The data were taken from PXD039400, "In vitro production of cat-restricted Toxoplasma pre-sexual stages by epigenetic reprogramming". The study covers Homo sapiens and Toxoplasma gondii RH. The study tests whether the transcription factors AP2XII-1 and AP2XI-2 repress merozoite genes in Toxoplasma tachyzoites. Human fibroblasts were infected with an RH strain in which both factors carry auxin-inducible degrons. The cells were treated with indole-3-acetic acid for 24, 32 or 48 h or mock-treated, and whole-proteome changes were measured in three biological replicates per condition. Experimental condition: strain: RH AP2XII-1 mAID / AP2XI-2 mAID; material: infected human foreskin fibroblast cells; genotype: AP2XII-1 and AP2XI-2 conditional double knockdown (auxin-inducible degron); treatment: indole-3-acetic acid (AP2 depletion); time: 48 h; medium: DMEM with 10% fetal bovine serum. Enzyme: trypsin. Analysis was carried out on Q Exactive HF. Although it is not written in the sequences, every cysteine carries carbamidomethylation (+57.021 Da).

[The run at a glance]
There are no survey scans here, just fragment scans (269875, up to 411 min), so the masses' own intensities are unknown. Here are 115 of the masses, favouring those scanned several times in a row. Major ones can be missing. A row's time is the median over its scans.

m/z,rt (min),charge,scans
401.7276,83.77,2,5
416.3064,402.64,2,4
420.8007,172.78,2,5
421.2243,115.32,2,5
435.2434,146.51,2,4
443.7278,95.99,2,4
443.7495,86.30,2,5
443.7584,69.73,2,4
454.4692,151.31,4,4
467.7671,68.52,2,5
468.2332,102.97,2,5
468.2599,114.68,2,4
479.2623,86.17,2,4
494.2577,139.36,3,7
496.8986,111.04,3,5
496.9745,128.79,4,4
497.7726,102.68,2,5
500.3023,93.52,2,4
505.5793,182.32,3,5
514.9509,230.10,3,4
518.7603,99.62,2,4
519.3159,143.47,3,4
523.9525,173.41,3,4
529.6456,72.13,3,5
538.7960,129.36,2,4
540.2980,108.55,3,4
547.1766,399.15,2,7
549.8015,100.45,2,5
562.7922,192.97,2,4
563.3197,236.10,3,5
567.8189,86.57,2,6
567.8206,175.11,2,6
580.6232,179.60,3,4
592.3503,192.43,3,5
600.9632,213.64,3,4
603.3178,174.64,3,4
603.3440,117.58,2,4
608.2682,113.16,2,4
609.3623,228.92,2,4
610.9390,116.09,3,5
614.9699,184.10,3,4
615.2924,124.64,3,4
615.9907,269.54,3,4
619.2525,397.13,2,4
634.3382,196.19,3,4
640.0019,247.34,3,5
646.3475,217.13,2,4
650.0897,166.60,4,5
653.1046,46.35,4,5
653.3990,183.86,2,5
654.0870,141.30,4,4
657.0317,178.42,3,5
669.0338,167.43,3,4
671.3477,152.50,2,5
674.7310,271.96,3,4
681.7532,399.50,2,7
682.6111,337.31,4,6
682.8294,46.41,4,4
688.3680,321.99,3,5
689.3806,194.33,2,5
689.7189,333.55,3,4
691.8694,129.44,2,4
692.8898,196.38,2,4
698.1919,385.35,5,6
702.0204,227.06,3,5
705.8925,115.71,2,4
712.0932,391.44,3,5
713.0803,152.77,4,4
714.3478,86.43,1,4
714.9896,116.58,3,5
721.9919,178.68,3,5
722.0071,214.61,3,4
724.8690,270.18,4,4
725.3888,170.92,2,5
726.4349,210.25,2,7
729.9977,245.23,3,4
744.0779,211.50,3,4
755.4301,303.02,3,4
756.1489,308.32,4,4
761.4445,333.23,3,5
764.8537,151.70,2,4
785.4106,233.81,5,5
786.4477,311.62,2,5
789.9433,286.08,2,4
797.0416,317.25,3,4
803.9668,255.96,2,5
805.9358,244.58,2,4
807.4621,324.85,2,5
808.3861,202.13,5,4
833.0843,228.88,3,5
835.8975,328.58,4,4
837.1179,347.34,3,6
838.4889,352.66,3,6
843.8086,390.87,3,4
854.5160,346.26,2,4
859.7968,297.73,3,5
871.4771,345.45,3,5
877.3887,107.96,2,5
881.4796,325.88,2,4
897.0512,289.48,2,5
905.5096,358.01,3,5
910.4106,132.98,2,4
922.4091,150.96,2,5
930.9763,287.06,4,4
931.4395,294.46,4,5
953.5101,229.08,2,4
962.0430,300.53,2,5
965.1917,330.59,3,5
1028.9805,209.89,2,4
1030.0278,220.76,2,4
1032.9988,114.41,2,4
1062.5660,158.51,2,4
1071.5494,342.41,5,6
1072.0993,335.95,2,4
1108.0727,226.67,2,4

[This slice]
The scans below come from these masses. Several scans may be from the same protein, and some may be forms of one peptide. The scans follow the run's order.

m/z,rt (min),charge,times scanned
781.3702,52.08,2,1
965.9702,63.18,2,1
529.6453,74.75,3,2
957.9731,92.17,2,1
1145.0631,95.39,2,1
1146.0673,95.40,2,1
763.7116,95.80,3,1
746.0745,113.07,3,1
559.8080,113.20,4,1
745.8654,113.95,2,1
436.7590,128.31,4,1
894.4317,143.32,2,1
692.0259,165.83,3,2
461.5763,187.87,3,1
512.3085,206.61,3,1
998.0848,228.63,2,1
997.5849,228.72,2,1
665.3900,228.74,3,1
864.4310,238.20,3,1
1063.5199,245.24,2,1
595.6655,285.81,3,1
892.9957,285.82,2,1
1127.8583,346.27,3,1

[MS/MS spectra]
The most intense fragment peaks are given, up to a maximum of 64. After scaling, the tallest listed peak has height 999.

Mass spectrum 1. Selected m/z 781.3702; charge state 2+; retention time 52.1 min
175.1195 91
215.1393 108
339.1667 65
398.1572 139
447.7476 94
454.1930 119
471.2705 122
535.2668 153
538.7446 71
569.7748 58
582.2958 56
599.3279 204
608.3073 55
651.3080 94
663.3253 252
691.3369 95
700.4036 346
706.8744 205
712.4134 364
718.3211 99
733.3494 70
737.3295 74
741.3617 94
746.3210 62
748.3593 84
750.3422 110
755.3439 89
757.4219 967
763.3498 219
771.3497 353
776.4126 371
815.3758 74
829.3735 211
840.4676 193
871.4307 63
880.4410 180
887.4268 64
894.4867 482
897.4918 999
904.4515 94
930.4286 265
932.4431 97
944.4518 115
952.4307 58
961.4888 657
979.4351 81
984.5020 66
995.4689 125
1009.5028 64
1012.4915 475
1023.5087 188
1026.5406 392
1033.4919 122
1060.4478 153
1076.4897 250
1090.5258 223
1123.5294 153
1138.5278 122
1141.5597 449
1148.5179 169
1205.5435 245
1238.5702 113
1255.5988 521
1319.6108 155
Assignment: EINDEGQLQNVM(ox)R [0.99]
Fragment assignments: y1 175.1195, y4 535.2668, y5 663.3253, y6 776.4126, y7 904.4515, y8 961.4888, y9 1090.5258, y10 1205.5435, y11 1319.6108, y4-CH4SO 471.2705, y5-CH4SO 599.3279, y6-CH4SO 712.4134, y7-CH4SO 840.4676, y7-NH3 887.4268, y8-CH4SO 897.4918, y8-NH3 944.4518, y9-CH4SO 1026.5406, y10-CH4SO 1141.5597, y11-CH4SO 1255.5988, y11-H2O²⁺ 651.3080, b3-H2O 339.1667, b4-H2O 454.1930, a2 215.1393

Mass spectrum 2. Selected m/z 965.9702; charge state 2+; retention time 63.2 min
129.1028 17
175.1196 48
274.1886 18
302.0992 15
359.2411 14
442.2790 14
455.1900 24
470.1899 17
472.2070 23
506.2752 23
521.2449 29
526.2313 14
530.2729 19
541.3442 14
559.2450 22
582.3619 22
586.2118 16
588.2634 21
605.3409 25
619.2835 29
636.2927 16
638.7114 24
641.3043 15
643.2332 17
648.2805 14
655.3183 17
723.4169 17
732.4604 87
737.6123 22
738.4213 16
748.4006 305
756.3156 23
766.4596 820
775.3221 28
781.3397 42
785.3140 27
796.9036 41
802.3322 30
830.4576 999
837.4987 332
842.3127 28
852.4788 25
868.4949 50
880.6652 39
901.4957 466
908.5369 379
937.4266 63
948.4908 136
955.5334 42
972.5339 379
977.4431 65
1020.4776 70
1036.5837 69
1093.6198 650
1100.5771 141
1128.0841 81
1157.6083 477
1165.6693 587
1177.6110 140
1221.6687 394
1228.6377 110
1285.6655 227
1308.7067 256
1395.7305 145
Assignment: GLEGDSSGAGQAAPGAVM(ox)ALR [0.99]
Fragment assignments: y1 175.1196, y3 359.2411, y4 506.2752, y5 605.3409, y8 830.4576, y9 901.4957, y10 972.5339, y11 1100.5771, y12 1157.6083, y13 1228.6377, y14 1285.6655, b5 472.2070, b6 559.2450, y4-CH4SO 442.2790, y5-CH4SO 541.3442, y8-CH4SO 766.4596, y9-CH4SO 837.4987, y10-CH4SO 908.5369, y12-CH4SO 1093.6198, y14-CH4SO 1221.6687, y15-CH4SO 1308.7067, y16-CH4SO 1395.7305, b9-H2O 756.3156, internal EGD 302.0992

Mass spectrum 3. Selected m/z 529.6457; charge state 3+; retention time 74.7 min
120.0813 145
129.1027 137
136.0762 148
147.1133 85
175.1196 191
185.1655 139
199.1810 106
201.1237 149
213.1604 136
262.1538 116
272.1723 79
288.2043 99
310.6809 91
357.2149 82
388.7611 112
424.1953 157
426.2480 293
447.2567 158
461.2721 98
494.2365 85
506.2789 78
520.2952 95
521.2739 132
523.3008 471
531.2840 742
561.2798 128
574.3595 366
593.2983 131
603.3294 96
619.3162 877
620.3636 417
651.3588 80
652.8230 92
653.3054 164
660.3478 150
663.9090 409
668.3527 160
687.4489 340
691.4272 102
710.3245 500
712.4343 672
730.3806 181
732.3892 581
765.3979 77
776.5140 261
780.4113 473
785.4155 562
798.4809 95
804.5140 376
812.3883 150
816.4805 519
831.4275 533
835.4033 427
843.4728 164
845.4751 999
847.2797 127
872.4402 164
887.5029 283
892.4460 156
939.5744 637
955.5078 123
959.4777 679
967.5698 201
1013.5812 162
Assignment: none found

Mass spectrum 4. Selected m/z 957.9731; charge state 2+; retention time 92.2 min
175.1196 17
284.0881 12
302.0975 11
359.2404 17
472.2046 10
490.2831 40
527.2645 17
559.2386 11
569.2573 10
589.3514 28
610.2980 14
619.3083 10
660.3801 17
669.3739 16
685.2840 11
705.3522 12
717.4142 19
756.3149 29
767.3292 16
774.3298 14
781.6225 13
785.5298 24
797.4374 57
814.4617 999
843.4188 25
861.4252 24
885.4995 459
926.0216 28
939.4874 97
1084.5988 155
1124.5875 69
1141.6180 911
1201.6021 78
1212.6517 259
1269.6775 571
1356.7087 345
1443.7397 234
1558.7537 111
Relative to scan 2, this peptide measures about 15.99 Da lighter. The peaks in common include scan 2's b5, b6, y1 and y3. Shifted by that mass: that scan's y4 to 490.2831, y5 to 589.3514, y8 to 814.4617, y9 to 885.4995, y11 to 1084.5988.
Assignment: GLEGDSSGAGQAAPGAVMALR [0.99]
Fragment assignments: y1 175.1196, y3 359.2404, y4 490.2831, y5 589.3514, y7 717.4142, y8 814.4617, y9 885.4995, y11 1084.5988, y12 1141.6180, y13 1212.6517, y14 1269.6775, y15 1356.7087, y16 1443.7397, b5 472.2046, b6 559.2386, b9 774.3298, y8-NH3 797.4374, y12-NH3 1124.5875, b8-H2O 685.2840, b9-H2O 756.3149, internal EGD-H2O 284.0881, internal EGD 302.0975, internal PGAVMA 527.2645

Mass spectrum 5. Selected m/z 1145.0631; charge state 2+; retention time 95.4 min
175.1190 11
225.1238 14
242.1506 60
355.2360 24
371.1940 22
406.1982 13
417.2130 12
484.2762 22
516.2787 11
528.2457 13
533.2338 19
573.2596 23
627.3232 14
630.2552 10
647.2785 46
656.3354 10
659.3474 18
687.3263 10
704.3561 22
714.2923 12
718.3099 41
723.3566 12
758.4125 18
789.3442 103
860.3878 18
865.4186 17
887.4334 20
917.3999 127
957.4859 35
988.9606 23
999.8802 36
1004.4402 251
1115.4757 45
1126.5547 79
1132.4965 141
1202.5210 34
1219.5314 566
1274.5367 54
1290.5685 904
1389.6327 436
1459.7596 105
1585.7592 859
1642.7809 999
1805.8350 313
Assignment: IQLEYGPVVASQSGAAANNEDR [0.99]
Fragment assignments: y1 175.1190, y4 533.2338, y5 647.2785, y6 718.3099, y7 789.3442, y8 860.3878, y9 917.3999, y10 1004.4402, y11 1132.4965, y12 1219.5314, y13 1290.5685, y14 1389.6327, y16 1585.7592, y17 1642.7809, y18 1805.8350, b2 242.1506, b3 355.2360, b4 484.2762, b6 704.3561, y5-NH3 630.2552, y11-NH3 1115.4757, y12-NH3 1202.5210, b2-NH3 225.1238, b6-NH3 687.3263, internal QLE 371.1940, internal LEY 406.1982, internal YGPV 417.2130

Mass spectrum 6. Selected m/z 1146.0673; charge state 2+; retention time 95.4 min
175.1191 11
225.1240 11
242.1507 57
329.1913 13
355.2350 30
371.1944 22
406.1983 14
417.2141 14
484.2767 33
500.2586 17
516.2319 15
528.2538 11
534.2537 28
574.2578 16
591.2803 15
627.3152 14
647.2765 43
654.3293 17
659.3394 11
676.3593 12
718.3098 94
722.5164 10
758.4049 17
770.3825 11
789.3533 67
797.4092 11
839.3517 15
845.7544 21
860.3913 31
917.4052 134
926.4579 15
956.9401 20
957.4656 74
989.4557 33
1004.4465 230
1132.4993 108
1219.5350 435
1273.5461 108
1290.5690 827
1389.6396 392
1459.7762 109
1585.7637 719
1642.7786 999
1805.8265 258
Assignment: IQLEYGPVVASQSGAAANNEDR selected as M+2 [0.99]
Fragment assignments: y1 175.1191, y5 647.2765, y6 718.3098, y7 789.3533, y8 860.3913, y9 917.4052, y10 1004.4465, y11 1132.4993, y12 1219.5350, y13 1290.5690, y14 1389.6396, y16 1585.7637, y17 1642.7786, y18 1805.8265, b2 242.1507, b3 355.2350, b4 484.2767, y13-NH3 1273.5461, b2-NH3 225.1240, internal QLE 371.1944, internal LEY 406.1983, internal YGPV 417.2141, internal QLEY 534.2537

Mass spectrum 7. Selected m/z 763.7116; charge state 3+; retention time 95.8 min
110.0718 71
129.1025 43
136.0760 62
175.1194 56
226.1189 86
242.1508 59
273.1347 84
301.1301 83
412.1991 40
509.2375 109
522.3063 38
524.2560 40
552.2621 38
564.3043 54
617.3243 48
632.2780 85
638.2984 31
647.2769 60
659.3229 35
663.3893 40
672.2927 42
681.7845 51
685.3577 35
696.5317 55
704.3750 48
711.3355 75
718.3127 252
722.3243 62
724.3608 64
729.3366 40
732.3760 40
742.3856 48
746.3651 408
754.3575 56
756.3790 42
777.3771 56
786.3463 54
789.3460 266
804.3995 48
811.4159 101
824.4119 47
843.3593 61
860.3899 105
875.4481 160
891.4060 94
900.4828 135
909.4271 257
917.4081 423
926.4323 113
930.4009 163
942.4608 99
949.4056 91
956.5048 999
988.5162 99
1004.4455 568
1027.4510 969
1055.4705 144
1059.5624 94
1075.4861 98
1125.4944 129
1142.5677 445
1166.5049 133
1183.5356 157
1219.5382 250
The same neutral mass as scan 5, in a different charge state and at about the same time. The peaks in common include scan 5's y1, y5, y6, y7, y8, y9, y10 and y12.
Assignment: IQLEYGPVVASQSGAAANNEDR [0.99]
Fragment assignments: y1 175.1194, y5 647.2769, y6 718.3127, y7 789.3460, y8 860.3899, y9 917.4081, y10 1004.4455, y12 1219.5382, b2 242.1508, b6 704.3750, b8 900.4828, y8-NH3 843.3593, imm(Y) 136.0760

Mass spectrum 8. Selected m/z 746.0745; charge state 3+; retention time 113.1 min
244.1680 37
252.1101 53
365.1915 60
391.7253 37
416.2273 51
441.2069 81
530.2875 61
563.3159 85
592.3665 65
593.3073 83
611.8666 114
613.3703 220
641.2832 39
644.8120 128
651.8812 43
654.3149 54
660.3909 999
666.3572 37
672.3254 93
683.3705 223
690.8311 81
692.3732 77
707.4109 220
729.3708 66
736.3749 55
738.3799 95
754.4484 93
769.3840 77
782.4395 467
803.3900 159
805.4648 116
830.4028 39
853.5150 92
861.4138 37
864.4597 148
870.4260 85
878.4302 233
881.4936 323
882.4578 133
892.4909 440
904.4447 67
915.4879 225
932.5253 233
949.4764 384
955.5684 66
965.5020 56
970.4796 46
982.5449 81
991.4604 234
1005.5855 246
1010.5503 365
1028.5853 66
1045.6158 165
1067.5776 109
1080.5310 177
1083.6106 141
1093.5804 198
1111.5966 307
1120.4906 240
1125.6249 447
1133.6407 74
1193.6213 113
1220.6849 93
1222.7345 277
Assignment: RPVVACVVETPLGEEDKLPK [0.90]
Fragment assignments: y2 244.1680, y8 915.4879, y9 1028.5853, y10 1125.6249, y10²⁺ 563.3159, b6 683.3705, b7 782.4395, b7²⁺ 391.7253, b9 1010.5503, b10 1111.5966, b10-H2O 1093.5804, a7 754.4484, a10 1083.6106, internal PLGEED 641.2832

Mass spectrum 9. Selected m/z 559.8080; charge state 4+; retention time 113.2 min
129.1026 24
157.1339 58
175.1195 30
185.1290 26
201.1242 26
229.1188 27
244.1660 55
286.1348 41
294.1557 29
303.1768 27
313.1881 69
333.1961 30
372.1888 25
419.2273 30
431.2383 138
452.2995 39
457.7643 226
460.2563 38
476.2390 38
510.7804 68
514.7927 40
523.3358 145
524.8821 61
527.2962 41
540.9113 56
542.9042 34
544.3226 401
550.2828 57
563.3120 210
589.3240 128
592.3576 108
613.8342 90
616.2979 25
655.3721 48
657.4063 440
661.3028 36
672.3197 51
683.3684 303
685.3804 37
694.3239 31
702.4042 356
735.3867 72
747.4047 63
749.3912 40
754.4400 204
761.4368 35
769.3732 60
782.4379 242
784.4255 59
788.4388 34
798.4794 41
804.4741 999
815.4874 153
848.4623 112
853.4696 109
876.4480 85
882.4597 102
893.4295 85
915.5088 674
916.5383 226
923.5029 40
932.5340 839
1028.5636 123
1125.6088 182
The same neutral mass as scan 8, at another charge and at about the same time. Recurring here: scan 8's b6, b7, y2, y9, y10 and y10²⁺.
Assignment: RPVVACVVETPLGEEDKLPK [0.90]
Fragment assignments: y2 244.1660, y9 1028.5636, y9²⁺ 514.7927, y10 1125.6088, y10²⁺ 563.3120, y11²⁺ 613.8342, b4 452.2995, b5 523.3358, b6 683.3684, b7 782.4379, b16²⁺ 876.4480, y1-H2O 129.1026, a6 655.3721, a7 754.4400
Further peaks fit a co-eluting peptide: AIQFILQQR/2 at m/z 558.83, with y1 175.1195, b2 185.1290, y2 303.1768, b3 313.1881, y3 431.2383, b4 460.2563, y4 544.3226, y5 657.4063, y6 804.4741, y7 932.5340

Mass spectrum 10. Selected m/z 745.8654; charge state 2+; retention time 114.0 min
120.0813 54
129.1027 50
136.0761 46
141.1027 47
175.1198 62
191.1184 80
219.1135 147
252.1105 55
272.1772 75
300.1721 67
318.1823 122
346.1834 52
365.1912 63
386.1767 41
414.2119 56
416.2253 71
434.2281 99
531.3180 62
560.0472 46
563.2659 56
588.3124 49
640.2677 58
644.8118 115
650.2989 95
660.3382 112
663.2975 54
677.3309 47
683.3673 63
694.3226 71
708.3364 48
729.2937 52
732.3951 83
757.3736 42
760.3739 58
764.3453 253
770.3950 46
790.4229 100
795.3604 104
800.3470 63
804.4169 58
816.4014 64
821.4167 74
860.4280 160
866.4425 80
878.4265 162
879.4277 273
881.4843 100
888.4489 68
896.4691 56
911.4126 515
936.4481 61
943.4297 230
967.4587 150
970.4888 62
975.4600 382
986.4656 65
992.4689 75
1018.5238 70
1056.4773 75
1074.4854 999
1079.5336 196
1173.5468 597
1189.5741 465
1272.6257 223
Assignment: AFVVYFNSESAEK [0.99]
Fragment assignments: y4 434.2281, y5 563.2659, y6 650.2989, y7 764.3453, y8 911.4126, y9 1074.4854, y10 1173.5468, y11 1272.6257, b2 219.1135, b3 318.1823, y1-H2O 129.1027, y9-H2O 1056.4773, b3-H2O 300.1721, a2 191.1184, imm(F) 120.0813, imm(Y) 136.0761

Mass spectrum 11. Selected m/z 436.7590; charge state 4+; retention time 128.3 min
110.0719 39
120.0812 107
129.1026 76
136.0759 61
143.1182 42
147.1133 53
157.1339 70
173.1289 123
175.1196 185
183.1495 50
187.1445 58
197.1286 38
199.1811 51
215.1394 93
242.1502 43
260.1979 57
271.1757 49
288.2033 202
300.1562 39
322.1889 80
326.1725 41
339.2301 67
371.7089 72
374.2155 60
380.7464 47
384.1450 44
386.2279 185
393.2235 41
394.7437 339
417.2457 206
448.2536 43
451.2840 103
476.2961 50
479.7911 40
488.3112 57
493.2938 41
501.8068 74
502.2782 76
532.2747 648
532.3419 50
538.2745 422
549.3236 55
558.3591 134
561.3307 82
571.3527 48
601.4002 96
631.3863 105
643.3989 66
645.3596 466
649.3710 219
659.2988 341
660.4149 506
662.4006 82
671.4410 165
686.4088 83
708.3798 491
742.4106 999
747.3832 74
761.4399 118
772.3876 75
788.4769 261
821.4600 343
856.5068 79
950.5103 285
Assignment: KPIHALQLTPLDEIR [0.99]
Fragment assignments: y1 175.1196, y2 288.2033, y3 417.2457, y4 532.2747, y5 645.3596, y6 742.4106, y6²⁺ 371.7089, b4 476.2961, b6 660.4149, b7 788.4769, b7²⁺ 394.7437, b8²⁺ 451.2840, b9²⁺ 501.8068, y2-NH3 271.1757, b6-NH3 643.3989, b7-NH3²⁺ 386.2279, b9-NH3²⁺ 493.2938, internal LT-CO 187.1445, internal LT-H2O 197.1286, internal LT 215.1394, internal IHA 322.1889, internal PLD 326.1725, imm(H) 110.0719
Further peaks fit a co-eluting peptide: ALGLELGLPHER/3 at m/z 435.58, with b3 242.1502, y4 538.2745, y6 708.3798, y7 821.4600, y8 950.5103

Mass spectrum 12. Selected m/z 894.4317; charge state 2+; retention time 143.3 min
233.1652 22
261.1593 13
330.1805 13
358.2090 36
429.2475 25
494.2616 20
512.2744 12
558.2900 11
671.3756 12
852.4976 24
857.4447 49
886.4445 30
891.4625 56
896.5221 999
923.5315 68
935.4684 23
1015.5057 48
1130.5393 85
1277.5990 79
Assignment: FISYFDSAGELEAPNK [0.99]
Fragment assignments: y3 358.2090, y4 429.2475, y5 558.2900, y6 671.3756, y8 857.4447, y10 1015.5057, y11 1130.5393, y12 1277.5990, b2 261.1593, b3-H2O 330.1805, a2 233.1652

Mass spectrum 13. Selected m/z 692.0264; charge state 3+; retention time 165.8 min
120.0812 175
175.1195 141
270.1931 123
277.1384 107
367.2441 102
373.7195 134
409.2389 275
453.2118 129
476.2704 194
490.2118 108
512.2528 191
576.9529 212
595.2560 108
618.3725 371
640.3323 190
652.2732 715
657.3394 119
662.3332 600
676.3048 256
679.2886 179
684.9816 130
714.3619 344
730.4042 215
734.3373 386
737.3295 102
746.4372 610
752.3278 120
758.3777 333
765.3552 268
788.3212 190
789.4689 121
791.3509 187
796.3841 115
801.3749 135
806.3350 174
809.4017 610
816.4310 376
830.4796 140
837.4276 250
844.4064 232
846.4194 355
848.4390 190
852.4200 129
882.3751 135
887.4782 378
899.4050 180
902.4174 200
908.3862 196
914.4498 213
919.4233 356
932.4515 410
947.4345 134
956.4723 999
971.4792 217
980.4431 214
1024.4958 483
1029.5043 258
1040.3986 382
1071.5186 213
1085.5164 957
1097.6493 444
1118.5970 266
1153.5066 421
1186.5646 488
Assignment: RLPPPGQAATEFFGETVEK [0.99]
Fragment assignments: y4 476.2704, y6 662.3332, y7 809.4017, y8 956.4723, y9 1085.5164, y10 1186.5646, b2 270.1931, b3 367.2441, b6 618.3725, b7 746.4372, b7²⁺ 373.7195, b8²⁺ 409.2389, b11 1118.5970, b3-H2O²⁺ 175.1195, imm(F) 120.0812

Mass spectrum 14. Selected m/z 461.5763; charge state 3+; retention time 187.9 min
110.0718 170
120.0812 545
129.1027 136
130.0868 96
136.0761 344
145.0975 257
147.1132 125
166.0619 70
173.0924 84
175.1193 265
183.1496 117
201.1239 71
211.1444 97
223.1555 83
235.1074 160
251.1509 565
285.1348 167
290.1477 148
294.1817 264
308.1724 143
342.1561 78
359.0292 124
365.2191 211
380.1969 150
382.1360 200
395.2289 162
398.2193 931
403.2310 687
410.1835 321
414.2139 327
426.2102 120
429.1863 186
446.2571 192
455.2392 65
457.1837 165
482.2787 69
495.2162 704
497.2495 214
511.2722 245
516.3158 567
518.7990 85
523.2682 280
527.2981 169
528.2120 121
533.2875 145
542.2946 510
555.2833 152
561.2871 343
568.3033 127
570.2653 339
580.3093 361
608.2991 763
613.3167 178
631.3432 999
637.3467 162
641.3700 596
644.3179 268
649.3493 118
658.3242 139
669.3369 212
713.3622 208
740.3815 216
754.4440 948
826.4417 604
Assignment: TADFGHLVFTFK [0.99]
Fragment assignments: y1 147.1132, y2 294.1817, y3 395.2289, y4 542.2946, y5 641.3700, y6 754.4440, y7²⁺ 446.2571, b2 173.0924, y1-H2O 129.1027, y1-NH3 130.0868, a2 145.0975, internal GHL 308.1724, internal FGH 342.1561, internal FGHL 455.2392, internal DFGH 457.1837, imm(H) 110.0718, imm(F) 120.0812

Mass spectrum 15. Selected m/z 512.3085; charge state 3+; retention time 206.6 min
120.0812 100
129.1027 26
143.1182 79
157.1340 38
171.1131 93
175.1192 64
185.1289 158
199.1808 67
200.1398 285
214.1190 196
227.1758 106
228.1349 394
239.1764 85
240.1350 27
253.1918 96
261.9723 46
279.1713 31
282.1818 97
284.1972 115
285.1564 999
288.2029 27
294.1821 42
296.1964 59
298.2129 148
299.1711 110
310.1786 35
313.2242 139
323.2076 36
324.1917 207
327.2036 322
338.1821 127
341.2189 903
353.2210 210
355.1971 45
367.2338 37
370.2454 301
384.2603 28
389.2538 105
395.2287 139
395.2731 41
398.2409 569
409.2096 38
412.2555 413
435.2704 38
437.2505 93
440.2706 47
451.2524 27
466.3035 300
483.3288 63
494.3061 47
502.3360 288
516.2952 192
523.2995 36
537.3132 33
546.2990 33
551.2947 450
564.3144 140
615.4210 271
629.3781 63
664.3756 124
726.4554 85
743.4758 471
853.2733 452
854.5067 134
Assignment: SHLVNIQQLITLR [0.99]
Fragment assignments: y1 175.1192, y2 288.2029, y3 389.2538, y4 502.3360, y5 615.4210, y6 743.4758, b3 338.1821, b4 437.2505, b5 551.2947, b6 664.3756, y6-NH3 726.4554, y7-NH3 854.5067, a5 523.2995, internal LVN 327.2036

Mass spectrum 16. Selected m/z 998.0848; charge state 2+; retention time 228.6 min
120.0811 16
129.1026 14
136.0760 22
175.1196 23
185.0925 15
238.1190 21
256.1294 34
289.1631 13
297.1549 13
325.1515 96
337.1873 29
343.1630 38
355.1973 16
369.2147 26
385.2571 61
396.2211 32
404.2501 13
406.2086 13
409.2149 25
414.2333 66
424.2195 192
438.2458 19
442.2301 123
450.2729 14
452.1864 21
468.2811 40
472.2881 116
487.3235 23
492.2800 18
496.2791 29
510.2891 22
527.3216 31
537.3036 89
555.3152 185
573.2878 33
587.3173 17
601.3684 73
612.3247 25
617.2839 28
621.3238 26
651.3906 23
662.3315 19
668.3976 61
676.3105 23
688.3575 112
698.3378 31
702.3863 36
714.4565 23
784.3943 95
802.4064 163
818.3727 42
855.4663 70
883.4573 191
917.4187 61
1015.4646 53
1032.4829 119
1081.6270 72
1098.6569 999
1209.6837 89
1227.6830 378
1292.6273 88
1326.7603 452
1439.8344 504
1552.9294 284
Assignment: SPASVIIVEPSLSINGVALK selected as M+1 [0.99]
Fragment assignments: y5 487.3235, y6 601.3684, y7 714.4565, y11 1098.6569, y12 1227.6830, y13 1326.7603, y14 1439.8344, y15 1552.9294, b2 185.0925, b3 256.1294, b4 343.1630, b5 442.2301, b6 555.3152, b7 668.3976, y1-H2O 129.1026, y11-NH3 1081.6270, y12-H2O 1209.6837, b3-H2O 238.1190, b4-H2O 325.1515, b5-H2O 424.2195, b6-H2O 537.3036, a5 414.2333, a6 527.3216, internal PASV 355.1973, internal PASVI 468.2811

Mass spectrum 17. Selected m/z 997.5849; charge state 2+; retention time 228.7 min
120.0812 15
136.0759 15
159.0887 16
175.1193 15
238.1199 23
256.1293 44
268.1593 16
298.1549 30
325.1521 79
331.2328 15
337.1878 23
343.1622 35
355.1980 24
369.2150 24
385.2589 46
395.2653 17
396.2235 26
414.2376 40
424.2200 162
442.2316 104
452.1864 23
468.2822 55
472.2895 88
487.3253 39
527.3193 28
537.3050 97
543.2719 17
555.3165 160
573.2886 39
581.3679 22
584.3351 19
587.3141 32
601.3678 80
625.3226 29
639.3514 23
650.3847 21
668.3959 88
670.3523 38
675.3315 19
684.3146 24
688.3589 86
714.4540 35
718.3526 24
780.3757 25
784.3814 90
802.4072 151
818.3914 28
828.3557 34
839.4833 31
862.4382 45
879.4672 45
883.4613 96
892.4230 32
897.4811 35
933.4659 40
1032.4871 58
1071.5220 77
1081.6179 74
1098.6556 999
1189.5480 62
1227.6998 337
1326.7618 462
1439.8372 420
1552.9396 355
Assignment: SPASVIIVEPSLSINGVALK [0.99]
Fragment assignments: y3 331.2328, y5 487.3253, y6 601.3678, y7 714.4540, y11 1098.6556, y12 1227.6998, y13 1326.7618, y14 1439.8372, y15 1552.9396, b3 256.1293, b4 343.1622, b5 442.2316, b6 555.3165, b7 668.3959, y6-NH3 584.3351, y11-NH3 1081.6179, b3-H2O 238.1199, b4-H2O 325.1521, b5-H2O 424.2200, b6-H2O 537.3050, b7-H2O 650.3847, a5 414.2376, a6 527.3193, internal PASV 355.1980, internal PASVI 468.2822, internal PASVII 581.3679

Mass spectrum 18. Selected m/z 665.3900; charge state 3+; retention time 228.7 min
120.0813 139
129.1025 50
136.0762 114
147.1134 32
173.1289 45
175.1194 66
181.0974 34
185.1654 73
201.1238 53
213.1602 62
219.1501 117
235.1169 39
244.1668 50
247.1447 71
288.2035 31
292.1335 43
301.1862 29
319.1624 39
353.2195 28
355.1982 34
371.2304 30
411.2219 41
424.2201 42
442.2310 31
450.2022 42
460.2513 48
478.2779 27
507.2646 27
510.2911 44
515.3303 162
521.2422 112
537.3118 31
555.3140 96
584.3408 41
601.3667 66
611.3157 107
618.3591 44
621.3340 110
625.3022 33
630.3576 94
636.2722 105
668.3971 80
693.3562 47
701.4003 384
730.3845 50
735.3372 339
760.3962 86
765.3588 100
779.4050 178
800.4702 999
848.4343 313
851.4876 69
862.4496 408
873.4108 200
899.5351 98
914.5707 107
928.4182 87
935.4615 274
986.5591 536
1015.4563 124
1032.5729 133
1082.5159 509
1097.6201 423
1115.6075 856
The same neutral mass as scan 17, in a different charge state and at about the same time. Shared peaks include that scan's b5, b6, b7 and y6.
Assignment: SPASVIIVEPSLSINGVALK [0.90]
Fragment assignments: y1 147.1134, y5²⁺ 244.1668, y6 601.3667, y6²⁺ 301.1862, y9 914.5707, b5 442.2310, b6 555.3140, b7 668.3971, y1-H2O 129.1025, y6-NH3 584.3408, b5-H2O 424.2201, b6-H2O 537.3118

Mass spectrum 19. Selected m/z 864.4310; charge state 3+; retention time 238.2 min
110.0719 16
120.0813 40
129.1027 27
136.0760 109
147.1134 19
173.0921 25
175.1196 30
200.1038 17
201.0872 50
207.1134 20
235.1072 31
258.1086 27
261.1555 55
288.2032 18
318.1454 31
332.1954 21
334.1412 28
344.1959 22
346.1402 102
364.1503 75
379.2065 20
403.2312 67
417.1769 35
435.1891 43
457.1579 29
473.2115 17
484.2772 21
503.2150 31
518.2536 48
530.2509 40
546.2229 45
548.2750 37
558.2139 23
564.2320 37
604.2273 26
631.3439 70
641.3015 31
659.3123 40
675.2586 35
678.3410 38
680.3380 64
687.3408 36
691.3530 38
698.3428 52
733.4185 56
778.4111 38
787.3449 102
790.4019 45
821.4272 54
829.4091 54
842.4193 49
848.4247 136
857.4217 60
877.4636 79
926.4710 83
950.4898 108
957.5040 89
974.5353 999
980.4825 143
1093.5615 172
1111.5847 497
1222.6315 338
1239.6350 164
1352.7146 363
Assignment: EAYAQETDFALLQHPFVLDAANK [0.98]
Fragment assignments: y1 147.1134, y2 261.1555, y3 332.1954, y4 403.2312, y5 518.2536, y6 631.3439, y8 877.4636, y9 974.5353, y10 1111.5847, y11 1239.6350, y12 1352.7146, y13²⁺ 733.4185, y17²⁺ 950.4898, b2 201.0872, b3 364.1503, b4 435.1891, y1-H2O 129.1027, y9-NH3 957.5040, y10-H2O 1093.5615, y11-NH3 1222.6315, b3-H2O 346.1402, b4-H2O 417.1769, b5-NH3 546.2229, b6-NH3 675.2586, a2 173.0921, internal AQ 200.1038, internal AY-CO 207.1134, internal AY 235.1072, internal QE 258.1086, internal DFA 334.1412, internal PFV 344.1959, internal LQH 379.2065, imm(H) 110.0719, imm(F) 120.0813, imm(Y) 136.0760

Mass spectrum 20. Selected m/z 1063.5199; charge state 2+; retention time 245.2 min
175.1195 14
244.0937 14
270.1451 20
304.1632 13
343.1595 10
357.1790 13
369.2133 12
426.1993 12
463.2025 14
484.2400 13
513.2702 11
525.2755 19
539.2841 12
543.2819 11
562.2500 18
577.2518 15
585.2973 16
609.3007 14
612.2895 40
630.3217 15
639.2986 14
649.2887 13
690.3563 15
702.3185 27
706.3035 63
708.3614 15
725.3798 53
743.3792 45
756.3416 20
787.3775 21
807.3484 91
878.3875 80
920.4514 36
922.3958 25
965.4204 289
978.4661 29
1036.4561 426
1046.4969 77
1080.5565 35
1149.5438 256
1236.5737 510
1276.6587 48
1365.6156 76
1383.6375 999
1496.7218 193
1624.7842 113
Assignment: SLSVDQIFSLASATGSEEER [0.99]
Fragment assignments: y1 175.1195, y2 304.1632, y4 562.2500, y5 649.2887, y6 706.3035, y7 807.3484, y8 878.3875, y9 965.4204, y10 1036.4561, y11 1149.5438, y12 1236.5737, y13 1383.6375, y14 1496.7218, y15 1624.7842, y13-H2O 1365.6156, b3-H2O 270.1451, b4-H2O 369.2133, b5-H2O 484.2400, b7-H2O 725.3798, internal DQ 244.0937, internal VDQ 343.1595, internal DQI 357.1790

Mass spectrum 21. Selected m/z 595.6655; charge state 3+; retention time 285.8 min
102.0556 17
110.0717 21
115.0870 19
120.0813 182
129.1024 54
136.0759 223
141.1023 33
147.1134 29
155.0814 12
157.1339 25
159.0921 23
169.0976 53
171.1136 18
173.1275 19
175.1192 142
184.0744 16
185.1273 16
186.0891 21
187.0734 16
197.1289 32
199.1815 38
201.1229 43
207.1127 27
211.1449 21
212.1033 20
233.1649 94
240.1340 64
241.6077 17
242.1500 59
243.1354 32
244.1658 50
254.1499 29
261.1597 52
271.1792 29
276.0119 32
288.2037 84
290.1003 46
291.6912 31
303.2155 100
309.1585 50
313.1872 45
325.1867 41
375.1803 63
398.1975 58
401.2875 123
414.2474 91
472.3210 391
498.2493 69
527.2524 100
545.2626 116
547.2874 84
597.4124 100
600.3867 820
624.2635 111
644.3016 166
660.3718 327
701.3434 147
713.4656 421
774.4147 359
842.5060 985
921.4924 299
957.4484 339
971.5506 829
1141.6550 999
Assignment: AASSDIVGLEELQAIIR [0.99]
Fragment assignments: y1 175.1192, y2 288.2037, y3 401.2875, y4 472.3210, y5 600.3867, y6 713.4656, y7 842.5060, y8 971.5506, y10 1141.6550, b6 545.2626, b8 701.3434, y2-NH3 271.1792, b3-H2O 212.1033, b6-H2O 527.2524, a2 115.0870, internal AI-CO 157.1339, internal GL 171.1136, internal AI 185.1273, internal LQ 242.1500, internal LE 243.1354, internal SSD 290.1003, internal LQA 313.1872, imm(E) 102.0556

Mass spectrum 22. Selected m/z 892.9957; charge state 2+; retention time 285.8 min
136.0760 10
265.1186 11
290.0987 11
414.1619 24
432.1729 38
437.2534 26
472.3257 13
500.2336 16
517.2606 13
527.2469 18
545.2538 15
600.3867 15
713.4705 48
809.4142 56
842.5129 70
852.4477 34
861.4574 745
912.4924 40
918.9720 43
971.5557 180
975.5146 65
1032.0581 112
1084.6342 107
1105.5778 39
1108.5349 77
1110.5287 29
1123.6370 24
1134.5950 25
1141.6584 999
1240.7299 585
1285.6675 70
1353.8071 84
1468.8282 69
The same neutral mass as scan 21, at another charge and at about the same time. The peaks in common include scan 21's b6, y4, y5, y6, y7, y8 and y10.
Assignment: AASSDIVGLEELQAIIR [0.99]
Fragment assignments: y4 472.3257, y5 600.3867, y6 713.4705, y7 842.5129, y8 971.5557, y9 1084.6342, y10 1141.6584, y11 1240.7299, y12 1353.8071, y13 1468.8282, b5 432.1729, b6 545.2538, y10-H2O 1123.6370, b5-H2O 414.1619, b6-H2O 527.2469, a6 517.2606, internal SSD 290.0987, internal EELQ 500.2336

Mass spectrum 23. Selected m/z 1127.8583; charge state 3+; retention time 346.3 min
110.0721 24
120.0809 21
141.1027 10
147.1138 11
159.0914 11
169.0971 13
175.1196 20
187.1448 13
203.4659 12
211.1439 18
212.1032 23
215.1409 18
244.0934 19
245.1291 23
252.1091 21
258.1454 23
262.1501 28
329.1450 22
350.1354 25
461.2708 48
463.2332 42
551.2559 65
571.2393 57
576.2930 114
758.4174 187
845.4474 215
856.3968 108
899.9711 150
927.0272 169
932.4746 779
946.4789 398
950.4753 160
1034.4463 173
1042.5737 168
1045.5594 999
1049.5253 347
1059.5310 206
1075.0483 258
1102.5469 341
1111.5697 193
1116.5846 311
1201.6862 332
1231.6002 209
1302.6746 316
Assignment: SATSYQDGYTAESQTVQDFWAVADALDSVQK [0.60]
Fragment assignments: y1 147.1138, y4 461.2708, y5 576.2930, y9 946.4789, y10 1045.5594, y11 1116.5846, y12 1302.6746, y2-NH3 258.1454, b4-H2O 329.1450, imm(F) 120.0809, imm(W) 159.0914

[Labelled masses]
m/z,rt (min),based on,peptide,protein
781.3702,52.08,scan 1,EINDEGQLQNVM(ox)R,Glycogen debranching enzyme (A0A7J6K127)
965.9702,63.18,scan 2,GLEGDSSGAGQAAPGAVM(ox)ALR,Glycogen debranching enzyme (A0A7J6K127)
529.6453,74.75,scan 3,not assigned,-
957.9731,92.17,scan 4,GLEGDSSGAGQAAPGAVMALR,Glycogen debranching enzyme (A0A7J6K127)
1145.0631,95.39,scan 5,IQLEYGPVVASQSGAAANNEDR,Glycogen debranching enzyme (A0A7J6K127)
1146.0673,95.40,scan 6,IQLEYGPVVASQSGAAANNEDR selected as M+2,Glycogen debranching enzyme (A0A7J6K127)
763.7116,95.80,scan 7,IQLEYGPVVASQSGAAANNEDR,Glycogen debranching enzyme (A0A7J6K127)
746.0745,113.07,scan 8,RPVVACVVETPLGEEDKLPK,Glycogen debranching enzyme (A0A7J6K127)
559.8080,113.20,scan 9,RPVVACVVETPLGEEDKLPK,Glycogen debranching enzyme (A0A7J6K127)
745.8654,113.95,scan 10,AFVVYFNSESAEK,"Pre-mRNA-splicing factor cwf19 protein,putative (B9QDX0)"
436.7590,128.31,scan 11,KPIHALQLTPLDEIR,"Pre-mRNA-splicing factor cwf19 protein,putative (B9QDX0)"
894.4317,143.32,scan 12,FISYFDSAGELEAPNK,Glycogen debranching enzyme (A0A7J6K127)
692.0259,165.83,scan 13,RLPPPGQAATEFFGETVEK,Glycogen debranching enzyme (A0A7J6K127)
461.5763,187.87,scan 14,TADFGHLVFTFK,Glycogen debranching enzyme (A0A7J6K127)
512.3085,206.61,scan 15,SHLVNIQQLITLR,HECT-type E3 ubiquitin transferase (A0A125YXD6)
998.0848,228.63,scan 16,SPASVIIVEPSLSINGVALK selected as M+1,Glycogen debranching enzyme (A0A7J6K127)
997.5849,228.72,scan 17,SPASVIIVEPSLSINGVALK,Glycogen debranching enzyme (A0A7J6K127)
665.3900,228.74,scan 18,SPASVIIVEPSLSINGVALK,Glycogen debranching enzyme (A0A7J6K127)
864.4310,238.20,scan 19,EAYAQETDFALLQHPFVLDAANK,HECT-type E3 ubiquitin transferase (A0A125YXD6)
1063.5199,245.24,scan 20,SLSVDQIFSLASATGSEEER,HECT-type E3 ubiquitin transferase (A0A125YXD6)
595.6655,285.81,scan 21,AASSDIVGLEELQAIIR,Glycogen debranching enzyme (A0A7J6K127)
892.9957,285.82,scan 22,AASSDIVGLEELQAIIR,Glycogen debranching enzyme (A0A7J6K127)
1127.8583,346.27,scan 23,SATSYQDGYTAESQTVQDFWAVADALDSVQK (uncertain),"HECT-type E3 ubiquitin transferase (A0A125YXD6), if the peptide is right"

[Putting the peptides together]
- Scans 1, 2, 4, 5, 6, 7, 8, 9, 12, 13, 14, 16, 17, 18, 21 and 22: 9 peptides of Glycogen debranching enzyme (TGRH88_046500, A0A7J6K127, Toxoplasma gondii). These scans cover residues 10-44, 68-87, 89-100, 109-130, 144-163, 236-256, 258-274 and 347-359 of its 1882 residues.
- Scans 10 and 11: 2 peptides of Pre-mRNA-splicing factor cwf19 protein,putative (BN1205_082870, B9QDX0, Toxoplasma gondii). These scans cover residues 455-469 and 642-654 of its 952 residues.
- Scans 15, 19 and 20: 3 peptides of HECT-type E3 ubiquitin transferase (BN1205_013600, A0A125YXD6, Toxoplasma gondii). These scans cover residues 65-84, 336-348 and 605-627 of its 1018 residues. Scan 23 may belong here too.